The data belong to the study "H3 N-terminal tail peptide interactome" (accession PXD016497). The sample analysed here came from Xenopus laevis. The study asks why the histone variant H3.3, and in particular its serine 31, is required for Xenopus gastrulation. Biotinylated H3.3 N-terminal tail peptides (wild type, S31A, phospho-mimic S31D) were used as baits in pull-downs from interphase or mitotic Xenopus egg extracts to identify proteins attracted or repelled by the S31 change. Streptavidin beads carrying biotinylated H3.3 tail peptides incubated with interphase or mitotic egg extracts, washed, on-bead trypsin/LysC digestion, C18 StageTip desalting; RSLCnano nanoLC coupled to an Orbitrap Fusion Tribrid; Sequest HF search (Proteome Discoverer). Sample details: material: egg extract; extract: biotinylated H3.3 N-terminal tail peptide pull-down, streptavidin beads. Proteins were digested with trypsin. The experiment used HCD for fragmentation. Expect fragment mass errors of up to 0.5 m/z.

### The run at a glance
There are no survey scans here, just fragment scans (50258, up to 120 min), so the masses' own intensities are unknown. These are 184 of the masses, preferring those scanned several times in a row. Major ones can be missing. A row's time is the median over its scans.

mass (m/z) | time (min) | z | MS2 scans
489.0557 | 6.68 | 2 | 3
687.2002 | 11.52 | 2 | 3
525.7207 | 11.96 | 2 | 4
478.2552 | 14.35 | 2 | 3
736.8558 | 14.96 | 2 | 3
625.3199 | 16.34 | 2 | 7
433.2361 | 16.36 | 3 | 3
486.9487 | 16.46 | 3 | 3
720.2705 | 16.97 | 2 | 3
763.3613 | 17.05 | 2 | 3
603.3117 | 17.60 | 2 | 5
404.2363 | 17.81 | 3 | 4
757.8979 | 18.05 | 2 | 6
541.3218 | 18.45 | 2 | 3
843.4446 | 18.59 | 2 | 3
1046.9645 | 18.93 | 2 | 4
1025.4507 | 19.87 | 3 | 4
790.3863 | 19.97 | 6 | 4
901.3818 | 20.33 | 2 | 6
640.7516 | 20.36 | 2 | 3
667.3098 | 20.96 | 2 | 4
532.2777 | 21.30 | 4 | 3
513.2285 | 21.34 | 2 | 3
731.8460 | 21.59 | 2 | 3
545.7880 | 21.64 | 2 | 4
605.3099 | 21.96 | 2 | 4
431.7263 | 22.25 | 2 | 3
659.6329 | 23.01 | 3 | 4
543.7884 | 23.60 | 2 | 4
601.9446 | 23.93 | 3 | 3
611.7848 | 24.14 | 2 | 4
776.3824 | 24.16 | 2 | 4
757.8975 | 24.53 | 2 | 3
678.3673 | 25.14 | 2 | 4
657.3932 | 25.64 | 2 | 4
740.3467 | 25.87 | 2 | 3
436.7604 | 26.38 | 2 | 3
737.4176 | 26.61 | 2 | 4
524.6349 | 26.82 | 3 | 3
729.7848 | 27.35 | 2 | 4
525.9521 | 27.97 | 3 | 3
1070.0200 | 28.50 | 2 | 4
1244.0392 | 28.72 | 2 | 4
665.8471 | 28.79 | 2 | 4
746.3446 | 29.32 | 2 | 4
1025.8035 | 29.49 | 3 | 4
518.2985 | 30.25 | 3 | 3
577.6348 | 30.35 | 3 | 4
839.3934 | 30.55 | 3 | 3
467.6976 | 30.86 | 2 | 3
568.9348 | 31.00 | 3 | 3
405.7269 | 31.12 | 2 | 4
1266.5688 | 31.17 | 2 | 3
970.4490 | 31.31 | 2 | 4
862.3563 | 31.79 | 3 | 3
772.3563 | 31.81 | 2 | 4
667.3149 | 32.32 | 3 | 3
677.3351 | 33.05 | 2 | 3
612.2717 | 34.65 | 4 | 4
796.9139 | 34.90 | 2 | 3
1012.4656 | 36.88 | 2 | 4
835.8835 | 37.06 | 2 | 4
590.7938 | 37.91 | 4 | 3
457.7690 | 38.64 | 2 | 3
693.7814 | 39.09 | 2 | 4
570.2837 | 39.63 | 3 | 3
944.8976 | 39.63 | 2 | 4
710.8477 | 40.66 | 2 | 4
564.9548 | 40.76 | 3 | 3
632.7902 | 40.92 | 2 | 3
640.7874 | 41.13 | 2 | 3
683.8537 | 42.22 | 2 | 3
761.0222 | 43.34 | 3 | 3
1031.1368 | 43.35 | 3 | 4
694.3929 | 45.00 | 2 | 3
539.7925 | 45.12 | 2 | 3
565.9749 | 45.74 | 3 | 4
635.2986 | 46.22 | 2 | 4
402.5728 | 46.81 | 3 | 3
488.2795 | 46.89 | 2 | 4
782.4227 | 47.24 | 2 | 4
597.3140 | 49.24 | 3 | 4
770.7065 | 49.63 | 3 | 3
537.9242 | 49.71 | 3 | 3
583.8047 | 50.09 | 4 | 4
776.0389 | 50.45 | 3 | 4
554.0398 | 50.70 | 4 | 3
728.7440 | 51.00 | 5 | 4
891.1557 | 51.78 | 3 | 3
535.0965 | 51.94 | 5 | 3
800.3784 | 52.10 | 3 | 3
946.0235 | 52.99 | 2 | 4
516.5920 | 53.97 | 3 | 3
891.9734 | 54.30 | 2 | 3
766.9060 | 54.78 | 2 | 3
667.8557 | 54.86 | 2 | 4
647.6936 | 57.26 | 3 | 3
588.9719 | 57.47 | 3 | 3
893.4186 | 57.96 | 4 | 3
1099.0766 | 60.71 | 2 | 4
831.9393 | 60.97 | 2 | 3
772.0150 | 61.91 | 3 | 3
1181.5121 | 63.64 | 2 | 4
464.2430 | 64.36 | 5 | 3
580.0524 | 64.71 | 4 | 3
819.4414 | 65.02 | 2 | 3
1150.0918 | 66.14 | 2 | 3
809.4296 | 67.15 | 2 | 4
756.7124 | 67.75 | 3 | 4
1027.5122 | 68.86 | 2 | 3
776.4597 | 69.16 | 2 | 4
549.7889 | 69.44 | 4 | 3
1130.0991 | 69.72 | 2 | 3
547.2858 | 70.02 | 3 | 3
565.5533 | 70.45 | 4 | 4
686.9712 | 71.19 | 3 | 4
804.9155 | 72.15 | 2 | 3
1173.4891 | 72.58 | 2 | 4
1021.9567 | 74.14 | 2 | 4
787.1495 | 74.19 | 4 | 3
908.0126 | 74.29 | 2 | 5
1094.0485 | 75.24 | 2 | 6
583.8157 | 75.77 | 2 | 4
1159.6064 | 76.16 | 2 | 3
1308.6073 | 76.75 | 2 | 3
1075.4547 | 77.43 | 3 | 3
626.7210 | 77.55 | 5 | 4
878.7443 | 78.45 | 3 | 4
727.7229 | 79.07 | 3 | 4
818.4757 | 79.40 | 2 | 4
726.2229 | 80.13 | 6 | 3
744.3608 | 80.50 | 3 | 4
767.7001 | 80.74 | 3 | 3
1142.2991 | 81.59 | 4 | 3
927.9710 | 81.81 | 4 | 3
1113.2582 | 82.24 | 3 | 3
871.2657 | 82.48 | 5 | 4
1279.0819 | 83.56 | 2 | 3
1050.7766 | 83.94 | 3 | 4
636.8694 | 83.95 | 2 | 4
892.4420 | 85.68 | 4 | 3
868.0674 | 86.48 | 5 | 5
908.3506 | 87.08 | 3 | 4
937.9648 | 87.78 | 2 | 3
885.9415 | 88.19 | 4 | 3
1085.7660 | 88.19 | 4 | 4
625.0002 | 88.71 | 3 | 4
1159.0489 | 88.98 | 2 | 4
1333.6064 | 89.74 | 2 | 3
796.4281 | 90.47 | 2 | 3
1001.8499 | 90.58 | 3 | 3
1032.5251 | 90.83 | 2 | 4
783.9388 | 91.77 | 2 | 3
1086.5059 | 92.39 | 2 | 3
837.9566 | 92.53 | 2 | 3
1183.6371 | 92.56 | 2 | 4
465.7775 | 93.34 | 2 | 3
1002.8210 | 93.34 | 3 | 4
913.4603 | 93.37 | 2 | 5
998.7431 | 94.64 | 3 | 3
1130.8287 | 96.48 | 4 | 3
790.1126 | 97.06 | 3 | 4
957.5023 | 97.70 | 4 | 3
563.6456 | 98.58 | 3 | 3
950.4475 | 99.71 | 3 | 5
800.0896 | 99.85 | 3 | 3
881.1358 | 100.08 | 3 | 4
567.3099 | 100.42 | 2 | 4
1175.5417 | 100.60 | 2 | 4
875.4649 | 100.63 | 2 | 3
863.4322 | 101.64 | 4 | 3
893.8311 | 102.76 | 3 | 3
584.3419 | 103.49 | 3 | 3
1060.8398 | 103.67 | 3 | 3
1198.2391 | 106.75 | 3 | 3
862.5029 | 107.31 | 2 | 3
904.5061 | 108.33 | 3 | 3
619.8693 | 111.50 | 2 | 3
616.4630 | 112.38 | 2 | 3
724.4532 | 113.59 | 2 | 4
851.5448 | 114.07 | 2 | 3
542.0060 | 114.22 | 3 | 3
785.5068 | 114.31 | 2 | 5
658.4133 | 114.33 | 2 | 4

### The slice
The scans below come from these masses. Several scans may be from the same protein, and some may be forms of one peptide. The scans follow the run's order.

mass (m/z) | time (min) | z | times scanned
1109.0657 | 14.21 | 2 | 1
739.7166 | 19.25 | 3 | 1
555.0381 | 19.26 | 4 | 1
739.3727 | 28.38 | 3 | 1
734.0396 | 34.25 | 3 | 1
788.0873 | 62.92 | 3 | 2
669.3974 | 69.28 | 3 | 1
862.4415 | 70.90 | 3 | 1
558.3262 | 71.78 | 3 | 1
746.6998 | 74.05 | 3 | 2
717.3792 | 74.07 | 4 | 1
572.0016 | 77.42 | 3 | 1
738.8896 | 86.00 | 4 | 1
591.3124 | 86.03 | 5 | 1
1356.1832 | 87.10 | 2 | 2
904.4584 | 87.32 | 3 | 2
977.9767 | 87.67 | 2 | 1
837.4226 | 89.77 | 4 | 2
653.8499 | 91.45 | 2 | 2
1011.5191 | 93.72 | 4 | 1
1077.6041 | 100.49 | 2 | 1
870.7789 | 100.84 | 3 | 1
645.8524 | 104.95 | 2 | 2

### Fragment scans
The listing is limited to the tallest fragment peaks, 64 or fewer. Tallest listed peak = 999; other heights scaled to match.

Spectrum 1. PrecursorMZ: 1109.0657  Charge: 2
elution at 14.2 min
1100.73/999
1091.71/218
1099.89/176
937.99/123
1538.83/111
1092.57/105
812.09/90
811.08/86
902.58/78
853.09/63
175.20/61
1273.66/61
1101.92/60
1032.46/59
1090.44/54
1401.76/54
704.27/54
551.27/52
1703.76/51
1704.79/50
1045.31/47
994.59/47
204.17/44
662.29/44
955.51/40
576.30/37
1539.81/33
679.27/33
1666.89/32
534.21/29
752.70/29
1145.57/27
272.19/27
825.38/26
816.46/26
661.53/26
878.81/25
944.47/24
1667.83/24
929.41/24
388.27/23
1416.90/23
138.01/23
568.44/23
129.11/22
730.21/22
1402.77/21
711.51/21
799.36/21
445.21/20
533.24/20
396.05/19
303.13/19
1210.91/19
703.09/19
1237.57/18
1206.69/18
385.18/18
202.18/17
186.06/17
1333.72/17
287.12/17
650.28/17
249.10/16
Rank 1: QTIAHQHQQLTNLQMAAQR (confident)
Identified fragments: 175.20 y1 +R; 303.13 y2 +Q; 445.21 y4 +AA; 576.30 y5 +M; 704.27 y6 +Q; 1032.46 y9 +TNL; 1145.57 y10 +L; 1273.66 y11 +Q; 1401.76 y12 +Q; 1538.83 y13 +H; 1666.89 y14 +Q; 902.58 y15²⁺ +H; 937.99 y16²⁺ +A; 994.59 y17²⁺ +I; 1045.31 y18²⁺ +T; 551.27 b5; 679.27 b6 +Q; 816.46 b7 +H; 944.47 b8 +Q; 533.24 b5-H2O; 534.21 b5-NH3; 661.53 b6-H2O; 662.29 b6-NH3; 202.18 a2; 1099.89 prec-H2O²⁺; 1402.77 y12 iso1; 1539.81 y13 iso1; 1667.83 y14 iso1

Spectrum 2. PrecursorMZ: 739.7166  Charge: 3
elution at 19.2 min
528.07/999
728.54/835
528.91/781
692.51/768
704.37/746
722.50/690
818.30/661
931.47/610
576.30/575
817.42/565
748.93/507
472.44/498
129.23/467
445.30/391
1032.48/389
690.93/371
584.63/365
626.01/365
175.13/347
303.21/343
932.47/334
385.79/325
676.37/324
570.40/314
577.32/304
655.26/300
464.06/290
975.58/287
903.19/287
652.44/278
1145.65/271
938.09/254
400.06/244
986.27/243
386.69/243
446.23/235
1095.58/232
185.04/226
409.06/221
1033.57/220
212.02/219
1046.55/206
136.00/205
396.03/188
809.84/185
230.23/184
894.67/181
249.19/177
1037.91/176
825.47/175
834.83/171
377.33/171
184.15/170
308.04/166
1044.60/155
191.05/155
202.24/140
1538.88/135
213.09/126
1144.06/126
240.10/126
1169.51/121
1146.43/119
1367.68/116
The same neutral mass as scan 1, at another charge, but 5 min later. Shared peaks include that scan's y2, y4, y5, y6, y9, y10, y13 and y16²⁺.
Rank 1: QTIAHQHQQLTNLQMAAQR (confident)
Identified fragments: 175.13 y1 +R; 303.21 y2 +Q; 445.30 y4 +AA; 576.30 y5 +M; 704.37 y6 +Q; 817.42 y7 +L; 931.47 y8 +N; 1032.48 y9 +T; 1145.65 y10 +L; 1538.88 y13 +HQQ; 938.09 y16²⁺ +AHQ; 626.01 y16³⁺; 230.23 b2 +QT; 396.03 b10³⁺; 212.02 b2-H2O; 409.06 b7²⁺ or y7²⁺; 932.47 y8 iso1; 1033.57 y9 iso1

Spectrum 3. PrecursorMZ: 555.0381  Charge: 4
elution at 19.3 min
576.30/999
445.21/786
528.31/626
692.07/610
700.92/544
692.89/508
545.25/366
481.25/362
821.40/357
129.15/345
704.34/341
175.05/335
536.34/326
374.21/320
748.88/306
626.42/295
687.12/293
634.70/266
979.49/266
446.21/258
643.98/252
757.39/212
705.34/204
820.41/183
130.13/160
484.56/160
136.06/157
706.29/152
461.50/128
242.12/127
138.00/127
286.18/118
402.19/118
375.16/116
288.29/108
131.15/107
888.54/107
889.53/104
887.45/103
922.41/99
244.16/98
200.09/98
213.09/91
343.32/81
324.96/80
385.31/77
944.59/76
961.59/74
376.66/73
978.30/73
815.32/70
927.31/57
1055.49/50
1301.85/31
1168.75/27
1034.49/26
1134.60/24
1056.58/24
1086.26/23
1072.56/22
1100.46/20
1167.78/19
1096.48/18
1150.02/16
The same neutral mass as scan 2, at another charge and at about the same time. Recurring here: scan 2's y1, y4, y5 and y6.
Rank 1: QTIAHQHQQLTNLQMAAQR (confident)
Identified fragments: 175.05 y1 +R; 374.21 y3 +AQ; 445.21 y4 +A; 576.30 y5 +M; 704.34 y6 +Q; 343.32 b3 +QTI; 944.59 b8; 1072.56 b9 +Q; 643.98 b11²⁺ +LT; 700.92 b12²⁺ +N; 757.39 b13²⁺ +L; 821.40 b14²⁺ +Q; 922.41 b16²⁺ +MA; 286.18 y2-NH3; 213.09 b2-NH3; 1055.49 b9-NH3; 692.07 b12-H2O²⁺; 748.88 b13-H2O²⁺ or b13-NH3²⁺; 375.16 y3 iso1; 446.21 y4 iso1; 705.34 y6 iso1; 1056.58 b9-NH3 iso1

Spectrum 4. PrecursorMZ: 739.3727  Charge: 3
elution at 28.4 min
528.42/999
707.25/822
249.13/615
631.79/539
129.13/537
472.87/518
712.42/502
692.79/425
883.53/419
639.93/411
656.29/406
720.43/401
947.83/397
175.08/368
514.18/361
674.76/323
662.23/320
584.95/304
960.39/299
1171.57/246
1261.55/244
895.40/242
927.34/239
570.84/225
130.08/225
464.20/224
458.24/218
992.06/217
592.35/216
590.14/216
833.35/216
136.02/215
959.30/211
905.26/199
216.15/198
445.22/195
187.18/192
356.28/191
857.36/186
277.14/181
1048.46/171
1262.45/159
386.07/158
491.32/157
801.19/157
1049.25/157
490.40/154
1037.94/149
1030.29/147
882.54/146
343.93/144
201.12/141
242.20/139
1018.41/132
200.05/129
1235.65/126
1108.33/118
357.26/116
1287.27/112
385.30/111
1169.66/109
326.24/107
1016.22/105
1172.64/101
Rank 1: (-17.03)-QTIAHQHQQLTNLQM(+15.99)AAQR (confident)
Identified fragments: 175.08 y1 +R; 445.22 y4 +AAQ; 592.35 y5 +M(+15.99); 720.43 y6 +Q; 833.35 y7 +L; 1048.46 y9 +TN; 326.24 b3 +(-17.03)-QTI; 662.23 b6 +AHQ; 927.34 b8 +HQ; 464.20 b8²⁺; 528.42 b9²⁺ +Q; 584.95 b10²⁺ +L; 692.79 b12²⁺ +TN

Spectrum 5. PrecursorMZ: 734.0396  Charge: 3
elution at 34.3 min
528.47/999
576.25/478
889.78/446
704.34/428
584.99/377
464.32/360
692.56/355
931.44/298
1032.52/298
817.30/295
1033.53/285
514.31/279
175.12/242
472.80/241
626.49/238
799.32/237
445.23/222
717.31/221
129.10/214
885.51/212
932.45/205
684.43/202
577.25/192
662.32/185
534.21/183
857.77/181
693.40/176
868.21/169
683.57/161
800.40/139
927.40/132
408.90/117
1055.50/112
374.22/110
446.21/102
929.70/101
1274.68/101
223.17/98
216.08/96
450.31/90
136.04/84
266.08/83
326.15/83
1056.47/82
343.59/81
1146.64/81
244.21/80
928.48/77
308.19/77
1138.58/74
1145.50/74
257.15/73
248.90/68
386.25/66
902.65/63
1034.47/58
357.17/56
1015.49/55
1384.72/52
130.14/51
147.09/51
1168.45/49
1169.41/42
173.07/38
Relative to scan 4, this peptide measures about 16.00 Da lighter. Recurring here: scan 4's b6, b8, b8²⁺, b9²⁺, b10²⁺, b12²⁺, y1 and y4. Moved by the same mass: scan 4's y5 to 576.25, y6 to 704.34, y7 to 817.30, y9 to 1032.52.
Rank 1: (-17.03)-QTIAHQHQQLTNLQMAAQR (confident)
Identified fragments: 175.12 y1 +R; 374.22 y3 +AQ; 445.23 y4 +A; 223.17 y4²⁺; 576.25 y5 +M; 704.34 y6 +Q; 817.30 y7 +L; 931.44 y8 +N; 1032.52 y9 +T; 1145.50 y10 +L; 902.65 y15²⁺; 326.15 b3 +(-17.03)-QTI; 534.21 b5 +AH; 662.32 b6 +Q; 799.32 b7 +H; 927.40 b8 +Q; 464.32 b8²⁺; 1055.50 b9 +Q; 528.47 b9²⁺; 1168.45 b10 +L; 584.99 b10²⁺; 692.56 b12²⁺ +TN; 357.17 y3-NH3; 1015.49 y9-NH3; 1384.72 y12-NH3; 308.19 b3-H2O; 626.49 b11-H2O²⁺; 577.25 y5 iso1; 928.48 b8 iso1; 932.45 y8 iso1; 1056.47 b9 iso1; 1169.41 b10 iso1

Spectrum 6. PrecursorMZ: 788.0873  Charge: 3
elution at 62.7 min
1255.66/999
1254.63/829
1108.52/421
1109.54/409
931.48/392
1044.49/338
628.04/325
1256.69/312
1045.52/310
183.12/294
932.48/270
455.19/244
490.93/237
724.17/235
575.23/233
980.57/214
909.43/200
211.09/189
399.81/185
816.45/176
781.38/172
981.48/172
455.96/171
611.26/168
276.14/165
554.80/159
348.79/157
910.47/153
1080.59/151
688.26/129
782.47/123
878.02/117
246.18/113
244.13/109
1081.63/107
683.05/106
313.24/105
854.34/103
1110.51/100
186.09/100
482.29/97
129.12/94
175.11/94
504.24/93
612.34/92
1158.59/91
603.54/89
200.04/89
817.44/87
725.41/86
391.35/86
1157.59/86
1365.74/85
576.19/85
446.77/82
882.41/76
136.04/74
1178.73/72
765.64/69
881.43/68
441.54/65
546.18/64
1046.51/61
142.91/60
Rank 1: VGRPSNIGQAQPIIDQLAEEAR (confident)
Identified fragments: 175.11 y1 +R; 246.18 y2 +A; 504.24 y4 +EE; 575.23 y5 +A; 688.26 y6 +L; 816.45 y7 +Q; 931.48 y8 +D; 1044.49 y9 +I; 1157.59 y10 +I; 1254.63 y11 +P; 628.04 y11²⁺; 313.24 b3 +VGR; 611.26 b6 +PSN; 781.38 b8 +IG; 391.35 b8²⁺; 909.43 b9 +Q; 455.19 b9²⁺; 980.57 b10 +A; 490.93 b10²⁺; 1108.52 b11 +Q; 554.80 b11²⁺; 603.54 b12²⁺ +P; 683.05 y12-H2O²⁺; 129.12 a2; 881.43 a9; 576.19 y5 iso1; 817.44 y7 iso1; 932.48 y8 iso1

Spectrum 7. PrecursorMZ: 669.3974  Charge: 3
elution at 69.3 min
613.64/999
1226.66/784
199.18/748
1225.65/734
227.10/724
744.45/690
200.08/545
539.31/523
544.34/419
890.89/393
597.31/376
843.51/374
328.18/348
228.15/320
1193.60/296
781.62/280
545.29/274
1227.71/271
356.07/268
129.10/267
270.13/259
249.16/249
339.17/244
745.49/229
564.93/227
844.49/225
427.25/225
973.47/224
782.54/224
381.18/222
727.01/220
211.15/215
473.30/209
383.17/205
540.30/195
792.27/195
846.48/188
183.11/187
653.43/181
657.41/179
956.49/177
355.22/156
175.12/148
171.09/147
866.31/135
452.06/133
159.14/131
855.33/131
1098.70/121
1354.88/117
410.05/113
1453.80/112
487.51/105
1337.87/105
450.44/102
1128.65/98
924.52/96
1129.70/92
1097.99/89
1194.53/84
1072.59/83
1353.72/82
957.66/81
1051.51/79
Rank 1: LLAQQVQPGDIVSIAGLRK (confident)
Identified fragments: 473.30 y4; 544.34 y5 +A; 657.41 y6 +I; 744.45 y7 +S; 843.51 y8 +V; 956.49 y9 +I; 1128.65 y11 +GD; 564.93 y11²⁺; 1225.65 y12 +P; 613.64 y12²⁺; 1353.72 y13 +Q; 452.06 y13³⁺; 727.01 y14²⁺ +V; 855.33 y16²⁺ +QQ; 890.89 y17²⁺ +A; 227.10 b2 +LL; 653.43 b6; 129.10 y1-H2O; 199.18 a2; 270.13 a3; 745.49 y7 iso1; 844.49 y8 iso1; 957.66 y9 iso1

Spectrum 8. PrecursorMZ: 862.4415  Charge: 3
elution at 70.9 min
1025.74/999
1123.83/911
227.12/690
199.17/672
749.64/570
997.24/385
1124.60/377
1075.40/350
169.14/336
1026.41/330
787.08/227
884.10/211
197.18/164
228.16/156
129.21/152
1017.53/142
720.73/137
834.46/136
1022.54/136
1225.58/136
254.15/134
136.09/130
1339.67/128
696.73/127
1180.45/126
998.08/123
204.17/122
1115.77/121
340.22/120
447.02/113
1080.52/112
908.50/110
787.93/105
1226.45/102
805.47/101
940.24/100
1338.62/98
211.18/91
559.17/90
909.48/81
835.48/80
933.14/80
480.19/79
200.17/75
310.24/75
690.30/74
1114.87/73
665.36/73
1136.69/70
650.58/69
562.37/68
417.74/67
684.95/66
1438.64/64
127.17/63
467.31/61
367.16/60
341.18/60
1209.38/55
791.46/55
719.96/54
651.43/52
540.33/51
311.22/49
Rank 1: LILPVGPEGGSQVLEQYDKDNEGK (confident)
Identified fragments: 204.17 y2 +GK; 447.02 y4 +NE; 562.37 y5 +D; 690.30 y6 +K; 805.47 y7 +D; 1225.58 y10 +EQY; 1338.62 y11 +L; 480.19 y12³⁺ +V; 884.10 y16²⁺; 997.24 y18²⁺ +PE; 665.36 y18³⁺; 1025.74 y19²⁺ +G; 1075.40 y20²⁺ +V; 1123.83 y21²⁺ +P; 749.64 y21³⁺; 1180.45 y22²⁺ +L; 227.12 b2 +LI; 340.22 b3 +L; 467.31 b10²⁺; 129.21 y1-H2O; 199.17 a2; 791.46 a8; 136.09 immonium Y; 1226.45 y10 iso1

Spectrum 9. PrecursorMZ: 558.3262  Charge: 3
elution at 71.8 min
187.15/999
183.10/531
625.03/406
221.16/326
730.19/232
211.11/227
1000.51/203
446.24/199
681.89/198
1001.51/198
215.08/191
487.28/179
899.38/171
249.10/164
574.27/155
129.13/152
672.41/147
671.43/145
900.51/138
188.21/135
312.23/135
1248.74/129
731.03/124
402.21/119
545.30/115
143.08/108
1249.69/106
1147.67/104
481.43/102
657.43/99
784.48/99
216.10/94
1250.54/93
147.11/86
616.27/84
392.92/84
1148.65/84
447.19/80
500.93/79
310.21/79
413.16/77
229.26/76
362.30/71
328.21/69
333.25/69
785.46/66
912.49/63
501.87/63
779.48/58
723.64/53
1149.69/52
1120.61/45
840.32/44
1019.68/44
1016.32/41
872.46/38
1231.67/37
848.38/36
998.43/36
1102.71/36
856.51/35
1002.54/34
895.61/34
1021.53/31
Rank 1: TIPLTFTDIIRPGTK (confident)
Identified fragments: 147.11 y1 +K; 402.21 y4 +PGT; 671.43 y6 +IR; 784.48 y7 +I; 392.92 y7²⁺; 899.38 y8 +D; 1000.51 y9 +T; 500.93 y9²⁺; 1147.67 y10 +F; 574.27 y10²⁺; 1248.74 y11 +T; 625.03 y11²⁺; 681.89 y12²⁺ +L; 730.19 y13²⁺ +P; 487.28 y13³⁺; 215.08 b2 +TI; 312.23 b3 +P; 1002.54 b9; 129.13 y1-H2O; 1231.67 y11-NH3; 672.41 y12-H2O²⁺; 187.15 a2; 1148.65 y10 iso1; 1249.69 y11 iso1

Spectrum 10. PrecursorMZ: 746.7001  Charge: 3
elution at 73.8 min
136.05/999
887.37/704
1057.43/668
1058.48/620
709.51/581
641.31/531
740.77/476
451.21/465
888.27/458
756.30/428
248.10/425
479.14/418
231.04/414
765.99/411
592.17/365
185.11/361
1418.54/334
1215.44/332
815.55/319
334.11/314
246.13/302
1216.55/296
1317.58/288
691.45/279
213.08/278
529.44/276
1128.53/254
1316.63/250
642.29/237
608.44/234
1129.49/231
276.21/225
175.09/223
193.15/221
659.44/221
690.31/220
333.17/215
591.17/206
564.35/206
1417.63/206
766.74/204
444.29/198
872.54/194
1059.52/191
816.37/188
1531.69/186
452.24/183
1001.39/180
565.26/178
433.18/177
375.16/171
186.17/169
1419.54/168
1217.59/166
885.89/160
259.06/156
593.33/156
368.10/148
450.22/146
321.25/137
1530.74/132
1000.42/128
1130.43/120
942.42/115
Rank 1: QFGYIVLTTSAGIMDHEEAR (confident)
Identified fragments: 175.09 y1 +R; 246.13 y2 +A; 375.16 y3 +E; 641.31 y5 +HE; 321.25 y5²⁺; 756.30 y6 +D; 887.37 y7 +M; 444.29 y7²⁺; 1000.42 y8 +I; 1057.43 y9 +G; 529.44 y9²⁺; 1128.53 y10 +A; 1215.44 y11 +S; 608.44 y11²⁺; 1316.63 y12 +T; 1417.63 y13 +T; 709.51 y13²⁺; 1530.74 y14 +L; 765.99 y14²⁺; 815.55 y15²⁺ +V; 276.21 b2 +QF; 333.17 b3 +G; 259.06 b2-NH3; 479.14 b4-NH3; 690.31 b6-H2O; 248.10 a2; 591.17 b11²⁺ or b5-H2O; 740.77 prec-H2O³⁺; 136.05 immonium Y; 642.29 y5 iso1; 888.27 y7 iso1; 1216.55 y11 iso1

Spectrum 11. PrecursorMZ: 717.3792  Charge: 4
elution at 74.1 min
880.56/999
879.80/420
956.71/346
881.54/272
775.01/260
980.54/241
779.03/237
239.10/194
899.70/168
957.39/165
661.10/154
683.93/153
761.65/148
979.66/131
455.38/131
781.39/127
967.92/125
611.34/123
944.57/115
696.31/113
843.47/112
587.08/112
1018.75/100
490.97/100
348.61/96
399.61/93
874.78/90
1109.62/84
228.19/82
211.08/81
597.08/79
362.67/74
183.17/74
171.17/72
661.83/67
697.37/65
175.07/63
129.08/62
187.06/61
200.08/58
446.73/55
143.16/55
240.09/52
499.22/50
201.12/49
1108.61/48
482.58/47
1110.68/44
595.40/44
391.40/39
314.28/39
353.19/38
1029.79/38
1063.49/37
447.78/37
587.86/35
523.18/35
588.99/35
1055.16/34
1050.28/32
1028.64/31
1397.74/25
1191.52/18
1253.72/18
Against scan 6, the neutral mass is about 504.25 Da heavier. Recurring here: that scan's b6, b8, b8²⁺, b9²⁺, b10, b10²⁺, b11 and y1.
Rank 1: VGRPSNIGQAQPIIDQLAEEARSFNR (fairly confident)
Identified fragments: 175.07 y1 +R; 523.18 y4 +SFN; 597.08 y10²⁺; 661.10 y11²⁺ +Q; 775.01 y13²⁺ +ID; 587.08 y15³⁺ +PI; 979.66 y17²⁺ +AQ; 611.34 b6; 362.67 b7²⁺ +I; 781.39 b8 +G; 391.40 b8²⁺; 455.38 b9²⁺ +Q; 980.54 b10 +A; 490.97 b10²⁺; 1108.61 b11 +Q; 1050.28 b20-H2O²⁺; 129.08 a2; 696.31 y18³⁺ or a7; 879.80 y15²⁺ or y7

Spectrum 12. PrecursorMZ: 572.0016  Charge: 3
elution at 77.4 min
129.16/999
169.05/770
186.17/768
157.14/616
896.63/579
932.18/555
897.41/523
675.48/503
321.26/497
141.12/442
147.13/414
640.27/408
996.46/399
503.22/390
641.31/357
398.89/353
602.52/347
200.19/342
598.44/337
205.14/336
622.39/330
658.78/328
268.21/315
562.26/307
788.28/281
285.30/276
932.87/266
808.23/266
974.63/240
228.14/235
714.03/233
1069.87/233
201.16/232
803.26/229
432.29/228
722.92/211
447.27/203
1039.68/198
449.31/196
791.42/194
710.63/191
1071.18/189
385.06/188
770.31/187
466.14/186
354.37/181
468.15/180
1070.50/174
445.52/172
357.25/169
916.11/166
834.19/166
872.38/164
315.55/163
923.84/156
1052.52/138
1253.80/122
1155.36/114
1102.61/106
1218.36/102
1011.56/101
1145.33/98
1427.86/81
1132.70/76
Rank 1: VGINIDKWLLLQSSK (confident)
Identified fragments: 147.13 y1 +K; 321.26 y3 +SS; 449.31 y4 +Q; 562.26 y5 +L; 675.48 y6 +L; 788.28 y7 +L; 974.63 y8 +W; 1102.61 y9 +K; 722.92 y12²⁺ +NID; 808.23 y14²⁺ +GI; 157.14 b2 +VG; 1039.68 b9; 432.29 y4-NH3; 1427.86 y12-NH3; 714.03 y12-H2O²⁺; 129.16 a2 or y1-H2O

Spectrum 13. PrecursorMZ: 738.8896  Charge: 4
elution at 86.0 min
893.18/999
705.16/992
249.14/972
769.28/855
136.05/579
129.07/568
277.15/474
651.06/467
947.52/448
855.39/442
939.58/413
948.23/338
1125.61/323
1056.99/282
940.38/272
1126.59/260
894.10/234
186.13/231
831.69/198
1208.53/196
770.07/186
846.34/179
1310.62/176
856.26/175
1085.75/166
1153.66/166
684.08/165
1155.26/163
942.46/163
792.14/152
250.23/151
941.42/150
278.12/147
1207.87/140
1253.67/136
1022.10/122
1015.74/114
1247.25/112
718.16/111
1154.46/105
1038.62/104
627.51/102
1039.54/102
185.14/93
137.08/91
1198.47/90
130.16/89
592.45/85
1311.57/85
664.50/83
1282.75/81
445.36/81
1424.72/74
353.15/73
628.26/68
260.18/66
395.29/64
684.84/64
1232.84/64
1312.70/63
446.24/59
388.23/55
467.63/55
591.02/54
Rank 1: IYIASVHQDLSDEDIKSVFEAFGKIK (confident)
Identified fragments: 260.18 y2 +IK; 388.23 y3 +K; 445.36 y4 +G; 592.45 y5 +F; 939.58 y8 +FEA; 1038.62 y9 +V; 1125.61 y10 +S; 1253.67 y11 +K; 627.51 y11²⁺; 684.08 y12²⁺ +I; 1153.66 y20²⁺; 831.69 y22³⁺ +SV; 855.39 y23³⁺ +A; 893.18 y24³⁺ +I; 947.52 y25³⁺ +Y; 277.15 b2 +IY; 129.07 y1-H2O; 249.14 a2; 136.05 immonium Y; 1126.59 y10 iso1

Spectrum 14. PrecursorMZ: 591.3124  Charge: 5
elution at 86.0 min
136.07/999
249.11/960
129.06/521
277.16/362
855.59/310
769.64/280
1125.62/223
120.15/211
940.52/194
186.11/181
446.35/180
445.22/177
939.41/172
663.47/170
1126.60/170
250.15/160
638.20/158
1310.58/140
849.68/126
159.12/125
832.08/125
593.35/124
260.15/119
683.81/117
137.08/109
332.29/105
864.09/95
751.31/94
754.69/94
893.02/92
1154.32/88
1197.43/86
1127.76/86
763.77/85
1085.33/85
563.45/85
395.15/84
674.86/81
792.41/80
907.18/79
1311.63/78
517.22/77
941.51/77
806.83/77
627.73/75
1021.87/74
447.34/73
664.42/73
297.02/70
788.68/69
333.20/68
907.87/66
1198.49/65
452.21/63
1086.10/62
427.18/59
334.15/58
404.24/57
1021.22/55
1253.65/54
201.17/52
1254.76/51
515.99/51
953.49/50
Same neutral mass as scan 13, in a different charge state and at about the same time. Recurring here: scan 13's b2, y2, y4, y8, y10, y11 and y12²⁺.
Rank 1: IYIASVHQDLSDEDIKSVFEAFGKIK (confident)
Identified fragments: 260.15 y2 +IK; 445.22 y4 +GK; 663.47 y6 +AF; 332.29 y6²⁺; 792.41 y7 +E; 939.41 y8 +F; 1125.62 y10 +SV; 563.45 y10²⁺; 1253.65 y11 +K; 683.81 y12²⁺ +I; 907.18 y16²⁺; 1021.22 y18²⁺ +DL; 1085.33 y19²⁺ +Q; 769.64 y20³⁺ +H; 277.16 b2 +IY; 129.06 y1-H2O; 427.18 y4-H2O; 249.11 a2; 855.59 y23³⁺ or b23³⁺; 120.15 immonium F; 136.07 immonium Y; 664.42 y6 iso1; 1126.60 y10 iso1

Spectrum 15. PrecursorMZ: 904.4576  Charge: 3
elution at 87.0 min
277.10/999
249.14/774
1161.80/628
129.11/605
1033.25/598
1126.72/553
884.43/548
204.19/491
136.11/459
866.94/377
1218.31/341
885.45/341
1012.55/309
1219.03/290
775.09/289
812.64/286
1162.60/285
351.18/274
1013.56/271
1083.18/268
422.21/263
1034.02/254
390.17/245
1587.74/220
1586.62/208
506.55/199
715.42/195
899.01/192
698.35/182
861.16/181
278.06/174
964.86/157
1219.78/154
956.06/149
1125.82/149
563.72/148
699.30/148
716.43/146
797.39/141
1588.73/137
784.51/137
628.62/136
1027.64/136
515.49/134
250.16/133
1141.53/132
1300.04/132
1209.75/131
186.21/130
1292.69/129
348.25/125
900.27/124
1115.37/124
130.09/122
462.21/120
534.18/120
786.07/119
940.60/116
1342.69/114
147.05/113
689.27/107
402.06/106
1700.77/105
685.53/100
Relative to scan 14, this peptide measures about 241.17 Da lighter. Shared peaks include scan 14's b2. Moved by the same mass: scan 14's y4 to 204.19 (y2 here), y6 to 422.21 (y4 here), y8 to 698.35 (y6 here), y10 to 884.43 (y8 here), y11 to 1012.55 (y9 here).
Rank 1: IYIASVHQDLSDEDIKSVFEAFGK (confident)
Identified fragments: 147.05 y1 +K; 204.19 y2 +G; 351.18 y3 +F; 422.21 y4 +A; 698.35 y6 +FE; 797.39 y7 +V; 884.43 y8 +S; 1012.55 y9 +K; 685.53 y12²⁺ +EDI; 900.27 y16²⁺; 964.86 y17²⁺ +Q; 1033.25 y18²⁺ +H; 689.27 y18³⁺; 1161.80 y21²⁺ +ASV; 1218.31 y22²⁺ +I; 812.64 y22³⁺; 1300.04 y23²⁺ +Y; 866.94 y23³⁺; 277.10 b2 +IY; 390.17 b3 +I; 784.51 b7; 1027.64 b9 +QD; 1342.69 b12 +LSD; 1586.62 b14 +ED; 129.11 y1-H2O; 534.18 y5-NH3; 249.14 a2; 136.11 immonium Y; 885.45 y8 iso1; 1587.74 b14 iso1

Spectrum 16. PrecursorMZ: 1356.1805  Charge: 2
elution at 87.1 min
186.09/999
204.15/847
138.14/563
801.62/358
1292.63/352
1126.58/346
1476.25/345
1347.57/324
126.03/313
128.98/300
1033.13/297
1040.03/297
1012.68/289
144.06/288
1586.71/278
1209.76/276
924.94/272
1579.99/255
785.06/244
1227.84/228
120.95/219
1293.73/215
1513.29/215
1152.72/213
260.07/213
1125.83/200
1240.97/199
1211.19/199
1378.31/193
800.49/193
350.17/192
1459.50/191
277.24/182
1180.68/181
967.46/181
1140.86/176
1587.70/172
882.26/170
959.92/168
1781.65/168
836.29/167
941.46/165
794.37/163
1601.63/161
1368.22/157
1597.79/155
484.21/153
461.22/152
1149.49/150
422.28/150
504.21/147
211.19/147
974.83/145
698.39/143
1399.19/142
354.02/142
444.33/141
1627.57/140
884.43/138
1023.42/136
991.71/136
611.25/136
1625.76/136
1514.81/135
Same neutral mass as scan 15, at another charge and at about the same time. Recurring here: scan 15's b2, b14, y2, y4, y6, y8, y9 and y18²⁺.
Rank 1: IYIASVHQDLSDEDIKSVFEAFGK (confident)
Identified fragments: 204.15 y2 +GK; 422.28 y4 +AF; 698.39 y6 +FE; 884.43 y8 +SV; 1012.68 y9 +K; 1125.83 y10 +I; 1033.13 y18²⁺; 277.24 b2 +IY; 461.22 b4 +IA; 1140.86 b10; 1227.84 b11 +S; 1586.71 b14 +DED; 128.98 y1-H2O; 186.09 y2-H2O; 1152.72 y21-H2O²⁺; 1209.76 b11-H2O; 1347.57 prec-H2O²⁺; 1587.70 b14 iso1

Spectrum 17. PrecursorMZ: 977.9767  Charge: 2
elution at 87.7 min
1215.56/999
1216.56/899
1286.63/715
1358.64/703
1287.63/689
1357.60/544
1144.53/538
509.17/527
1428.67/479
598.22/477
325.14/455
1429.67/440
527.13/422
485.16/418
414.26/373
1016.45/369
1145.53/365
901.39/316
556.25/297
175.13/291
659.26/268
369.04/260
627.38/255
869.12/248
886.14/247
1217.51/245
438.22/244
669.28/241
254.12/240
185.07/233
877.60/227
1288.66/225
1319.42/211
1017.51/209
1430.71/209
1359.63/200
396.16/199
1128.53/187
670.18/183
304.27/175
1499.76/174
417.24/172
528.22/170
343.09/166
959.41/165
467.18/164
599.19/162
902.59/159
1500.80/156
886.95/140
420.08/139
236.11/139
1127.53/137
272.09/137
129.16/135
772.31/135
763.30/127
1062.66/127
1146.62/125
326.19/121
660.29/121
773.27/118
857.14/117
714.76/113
Rank 1: (+42.01)-AAPSSAAAAAQDELNQLER (confident)
Identified fragments: 175.13 y1 +R; 417.24 y3 +LE; 659.26 y5 +NQ; 772.31 y6 +L; 901.39 y7 +E; 1016.45 y8 +D; 1144.53 y9 +Q; 1215.56 y10 +A; 1286.63 y11 +A; 1357.60 y12 +A; 1428.67 y13 +A; 714.76 y13²⁺; 1499.76 y14 +A; 886.14 y17²⁺ +PSS; 185.07 b2 +(+42.01)-AA; 369.04 b4 +PS; 527.13 b6 +SA; 598.22 b7 +A; 669.28 b8 +A; 1127.53 y9-NH3; 438.22 b5-H2O; 509.17 b6-H2O; 254.12 a3; 599.19 b7 iso1; 660.29 y5 iso1; 1017.51 y8 iso1; 1145.53 y9 iso1; 1216.56 y10 iso1; 1287.63 y11 iso1; 1429.67 y13 iso1; 1500.80 y14 iso1

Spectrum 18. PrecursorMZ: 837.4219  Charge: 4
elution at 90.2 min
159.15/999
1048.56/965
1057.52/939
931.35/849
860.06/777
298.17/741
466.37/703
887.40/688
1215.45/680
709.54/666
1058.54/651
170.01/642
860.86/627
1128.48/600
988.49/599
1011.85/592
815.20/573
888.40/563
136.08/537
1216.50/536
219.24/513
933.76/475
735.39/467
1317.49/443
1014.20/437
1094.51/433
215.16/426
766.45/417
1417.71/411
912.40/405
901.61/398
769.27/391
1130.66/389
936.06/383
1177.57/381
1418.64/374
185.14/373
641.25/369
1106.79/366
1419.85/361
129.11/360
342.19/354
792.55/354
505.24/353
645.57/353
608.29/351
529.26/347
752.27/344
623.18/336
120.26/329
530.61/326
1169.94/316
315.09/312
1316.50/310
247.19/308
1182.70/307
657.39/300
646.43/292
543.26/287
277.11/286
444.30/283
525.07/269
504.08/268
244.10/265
Compared with scan 10, this peptide measures about 1108.58 Da heavier. Recurring here: that scan's y7, y7²⁺, y9, y10, y11, y12, y13 and y15²⁺.
Rank 1: WQNNLLPSRQFGYIVLTTSAGIMDHEEAR (fairly confident)
Identified fragments: 504.08 y4; 641.25 y5 +H; 887.40 y7 +MD; 444.30 y7²⁺; 1057.52 y9 +GI; 1128.48 y10 +A; 1215.45 y11 +S; 1316.50 y12 +T; 1417.71 y13 +T; 815.20 y15²⁺ +VL; 1011.85 y27³⁺; 315.09 b2 +WQ; 543.26 b4 +NN; 769.27 b6 +LL; 525.07 b4-H2O; 120.26 immonium F; 136.08 immonium Y; 159.15 immonium W; 1058.54 y9 iso1; 1216.50 y11 iso1; 1418.64 y13 iso1

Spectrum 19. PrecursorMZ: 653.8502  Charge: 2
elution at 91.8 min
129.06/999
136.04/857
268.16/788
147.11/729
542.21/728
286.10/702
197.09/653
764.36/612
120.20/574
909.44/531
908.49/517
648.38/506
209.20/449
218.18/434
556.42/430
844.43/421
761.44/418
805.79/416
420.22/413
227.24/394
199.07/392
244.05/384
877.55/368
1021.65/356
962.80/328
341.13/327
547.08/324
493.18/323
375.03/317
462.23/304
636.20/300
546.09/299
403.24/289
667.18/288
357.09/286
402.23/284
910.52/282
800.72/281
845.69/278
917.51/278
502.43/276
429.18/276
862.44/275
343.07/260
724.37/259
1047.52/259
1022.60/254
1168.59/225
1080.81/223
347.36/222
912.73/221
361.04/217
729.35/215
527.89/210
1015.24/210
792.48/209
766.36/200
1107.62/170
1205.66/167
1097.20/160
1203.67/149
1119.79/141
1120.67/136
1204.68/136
Rank 1: (+42.01)-ATAIM(+15.99)LSVDSIK (confident)
Identified fragments: 147.11 y1 +K; 347.36 y3 +SI; 462.23 y4 +D; 648.38 y6 +SV; 761.44 y7 +L; 908.49 y8 +M(+15.99); 1021.65 y9 +I; 547.08 y10²⁺ +A; 286.10 b3 +(+42.01)-ATA; 1047.52 b10; 129.06 y1-H2O; 502.43 y9-H2O²⁺; 197.09 b2-H2O; 268.16 b3-H2O; 1022.60 y9 iso1

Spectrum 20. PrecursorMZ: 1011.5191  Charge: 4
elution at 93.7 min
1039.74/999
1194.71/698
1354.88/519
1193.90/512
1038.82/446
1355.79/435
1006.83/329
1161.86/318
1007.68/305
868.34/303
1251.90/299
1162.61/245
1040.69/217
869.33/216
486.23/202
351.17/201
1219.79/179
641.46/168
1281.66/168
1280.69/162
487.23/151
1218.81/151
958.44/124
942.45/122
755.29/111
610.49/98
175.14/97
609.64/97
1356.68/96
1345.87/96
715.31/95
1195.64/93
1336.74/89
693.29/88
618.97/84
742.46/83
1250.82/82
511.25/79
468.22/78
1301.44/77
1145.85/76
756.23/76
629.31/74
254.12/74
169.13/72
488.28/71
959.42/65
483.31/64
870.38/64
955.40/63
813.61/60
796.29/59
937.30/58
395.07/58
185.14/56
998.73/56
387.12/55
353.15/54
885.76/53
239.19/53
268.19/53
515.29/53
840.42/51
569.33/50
Rank 1: THSSLGGDIPAVTVPDSSLSKPEEEQTPLQEALNQLVR (fairly confident)
Identified fragments: 175.14 y1 +R; 387.12 y3 +LV; 515.29 y4 +Q; 629.31 y5 +N; 742.46 y6 +L; 813.61 y7 +A; 942.45 y8 +E; 1280.69 y11 +PLQ; 1161.86 y20²⁺; 1354.88 y24²⁺; 239.19 b2 +TH; 755.29 b8; 868.34 b9 +I; 483.31 b10²⁺ +P; 618.97 b13²⁺ +AVT; 1219.79 b35³⁺; 1345.87 y24-H2O²⁺; 395.07 b4-H2O; 840.42 a9; 1006.83 prec-H2O⁴⁺; 869.33 b9 iso1

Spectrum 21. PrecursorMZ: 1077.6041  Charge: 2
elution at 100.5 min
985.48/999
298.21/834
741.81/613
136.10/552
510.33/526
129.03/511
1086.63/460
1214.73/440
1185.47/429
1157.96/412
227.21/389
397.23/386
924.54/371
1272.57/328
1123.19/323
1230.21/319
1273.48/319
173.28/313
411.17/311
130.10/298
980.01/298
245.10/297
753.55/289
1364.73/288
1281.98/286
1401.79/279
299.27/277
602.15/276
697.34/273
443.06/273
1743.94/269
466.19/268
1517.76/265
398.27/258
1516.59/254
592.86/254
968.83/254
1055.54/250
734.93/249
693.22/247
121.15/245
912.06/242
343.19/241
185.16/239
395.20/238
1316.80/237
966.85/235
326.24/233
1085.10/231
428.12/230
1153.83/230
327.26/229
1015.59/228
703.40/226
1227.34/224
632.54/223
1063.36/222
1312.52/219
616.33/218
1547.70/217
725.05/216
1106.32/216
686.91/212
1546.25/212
Rank 1: LLALVQDESVTGLAQELVQK (confident)
Identified fragments: 616.33 y5; 985.48 y9; 1086.63 y10 +T; 1185.47 y11 +V; 1272.57 y12 +S; 1401.79 y13 +E; 1516.59 y14 +D; 1743.94 y16 +VQ; 227.21 b2 +LL; 298.21 b3 +A; 411.17 b4 +L; 510.33 b5 +V; 753.55 b7 +QD; 129.03 y1-H2O; 1273.48 y12 iso1; 1517.76 y14 iso1

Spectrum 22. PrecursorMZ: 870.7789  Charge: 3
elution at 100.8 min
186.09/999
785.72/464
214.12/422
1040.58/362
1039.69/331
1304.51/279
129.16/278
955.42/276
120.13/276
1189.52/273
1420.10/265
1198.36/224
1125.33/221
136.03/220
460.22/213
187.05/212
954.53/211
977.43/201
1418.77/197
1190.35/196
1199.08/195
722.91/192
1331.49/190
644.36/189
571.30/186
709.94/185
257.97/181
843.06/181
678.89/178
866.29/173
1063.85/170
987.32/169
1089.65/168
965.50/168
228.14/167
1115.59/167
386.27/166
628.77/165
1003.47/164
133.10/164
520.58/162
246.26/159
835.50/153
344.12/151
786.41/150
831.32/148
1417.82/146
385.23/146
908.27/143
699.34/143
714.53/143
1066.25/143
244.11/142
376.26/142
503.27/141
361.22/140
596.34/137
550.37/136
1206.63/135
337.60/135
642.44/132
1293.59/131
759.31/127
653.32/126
Rank 1: NVFGLGIFDEVLDSEEAEKIQQK picked at isotope +2 (fairly confident)
Identified fragments: 644.36 y5; 1189.52 y10; 1417.82 y12 +LD; 759.31 y13²⁺ +V; 954.53 y16²⁺ +FDE; 1039.69 y18²⁺ +GI; 1198.36 y21²⁺ +FGL; 214.12 b2 +NV; 361.22 b3 +F; 596.34 b11²⁺; 385.23 y3-H2O; 955.42 y8-H2O; 344.12 b3-NH3; 571.30 b6-NH3; 831.32 b8-NH3; 186.09 a2; 503.27 a5; 653.32 b12²⁺ or y11²⁺; 1304.51 y11 or b12; 120.13 immonium F; 1190.35 y10 iso1

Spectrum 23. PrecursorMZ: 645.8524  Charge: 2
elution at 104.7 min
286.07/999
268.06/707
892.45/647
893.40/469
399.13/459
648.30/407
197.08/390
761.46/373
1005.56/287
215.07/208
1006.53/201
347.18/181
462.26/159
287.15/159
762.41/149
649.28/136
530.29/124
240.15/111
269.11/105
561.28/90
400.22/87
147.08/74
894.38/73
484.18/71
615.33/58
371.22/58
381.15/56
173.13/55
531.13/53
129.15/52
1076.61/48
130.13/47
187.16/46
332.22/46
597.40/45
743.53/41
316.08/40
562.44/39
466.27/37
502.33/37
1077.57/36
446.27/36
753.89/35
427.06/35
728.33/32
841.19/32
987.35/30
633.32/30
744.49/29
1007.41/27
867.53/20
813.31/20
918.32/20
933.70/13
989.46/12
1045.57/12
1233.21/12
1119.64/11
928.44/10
Relative to scan 19, this peptide measures about 16.00 Da lighter. Shared peaks include scan 19's b3, y1, y3, y4, y6 and y7. Shifted by that mass: scan 19's y8 to 892.45, y9 to 1005.56.
Rank 1: (+42.01)-ATAIMLSVDSIK (confident)
Identified fragments: 147.08 y1 +K; 347.18 y3 +SI; 462.26 y4 +D; 561.28 y5 +V; 648.30 y6 +S; 761.46 y7 +L; 892.45 y8 +M; 1005.56 y9 +I; 1076.61 y10 +A; 215.07 b2 +(+42.01)-AT; 286.07 b3 +A; 399.13 b4 +I; 530.29 b5 +M; 129.15 y1-H2O; 743.53 y7-H2O; 197.08 b2-H2O; 268.06 b3-H2O; 187.16 a2; 371.22 a4; 502.33 a5; 615.33 a6; 400.22 b4 iso1; 531.13 b5 iso1; 562.44 y5 iso1; 649.28 y6 iso1; 762.41 y7 iso1; 893.40 y8 iso1; 1006.53 y9 iso1; 1077.57 y10 iso1

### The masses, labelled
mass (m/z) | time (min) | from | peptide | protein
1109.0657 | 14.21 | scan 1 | QTIAHQHQQLTNLQMAAQR | a variant or close relative of puf60.L
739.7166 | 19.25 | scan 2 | QTIAHQHQQLTNLQMAAQR | a variant or close relative of puf60.L
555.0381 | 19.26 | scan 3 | QTIAHQHQQLTNLQMAAQR | a variant or close relative of puf60.L
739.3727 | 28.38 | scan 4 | (-17.03)-QTIAHQHQQLTNLQM(+15.99)AAQR | a variant or close relative of puf60.L
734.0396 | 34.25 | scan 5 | (-17.03)-QTIAHQHQQLTNLQMAAQR | a variant or close relative of puf60.L
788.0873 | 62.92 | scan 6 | VGRPSNIGQAQPIIDQLAEEAR | puf60.L
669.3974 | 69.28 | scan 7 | LLAQQVQPGDIVSIAGLRK | Bromo domain-containing protein (A0A974D544)
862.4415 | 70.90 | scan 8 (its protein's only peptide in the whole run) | LILPVGPEGGSQVLEQYDKDNEGK | Protein-L-isoaspartate O-methyltransferase (A0A1L8FB13) (rests on one peptide)
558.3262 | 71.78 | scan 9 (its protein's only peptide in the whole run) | TIPLTFTDIIRPGTK | J domain-containing protein (A0A974DFX5) (rests on one peptide)
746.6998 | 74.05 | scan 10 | QFGYIVLTTSAGIMDHEEAR | Small ribosomal subunit protein uS8 (A0A974BV97)
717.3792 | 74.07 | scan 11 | VGRPSNIGQAQPIIDQLAEEARSFNR | puf60.L
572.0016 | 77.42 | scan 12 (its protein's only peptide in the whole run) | VGINIDKWLLLQSSK | ndufs5.L (rests on one peptide)
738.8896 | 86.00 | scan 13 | IYIASVHQDLSDEDIKSVFEAFGKIK | puf60.L
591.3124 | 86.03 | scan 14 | IYIASVHQDLSDEDIKSVFEAFGKIK | puf60.L
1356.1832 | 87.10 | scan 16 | IYIASVHQDLSDEDIKSVFEAFGK | puf60.L
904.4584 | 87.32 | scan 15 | IYIASVHQDLSDEDIKSVFEAFGK | puf60.L
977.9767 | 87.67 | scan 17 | (+42.01)-AAPSSAAAAAQDELNQLER | ecpas.L
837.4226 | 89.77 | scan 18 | WQNNLLPSRQFGYIVLTTSAGIMDHEEAR | Small ribosomal subunit protein uS8 (A0A974BV97)
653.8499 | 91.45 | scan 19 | (+42.01)-ATAIM(+15.99)LSVDSIK | puf60.L
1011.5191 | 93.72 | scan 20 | THSSLGGDIPAVTVPDSSLSKPEEEQTPLQEALNQLVR | Bromo domain-containing protein (A0A974D544)
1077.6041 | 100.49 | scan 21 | LLALVQDESVTGLAQELVQK | zc3h7b.L
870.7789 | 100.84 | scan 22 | NVFGLGIFDEVLDSEEAEKIQQK picked at isotope +2 | Bromo domain-containing protein (A0A974D544)
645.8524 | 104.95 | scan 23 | (+42.01)-ATAIMLSVDSIK | puf60.L

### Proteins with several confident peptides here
- Scans 1, 2, 3, 4, 5, 6, 11, 13, 14, 15, 16, 19 and 23: 6 peptides of Poly(U)-binding-splicing factor PUF60 isoform X1 (puf60.L, A0A8J0VKP7) or of its close relatives.
- Scans 7, 20 and 22: 3 peptides of Bromo domain-containing protein (XELAEV_18022463mg, A0A974D544). These scans cover residues 111-148, 507-529 and 579-597 of its 638 residues.
- Scans 10 and 18: 2 peptides of Small ribosomal subunit protein uS8 (XELAEV_18047520mg, A0A974BV97). These scans cover residues 134-162 of its 175 residues.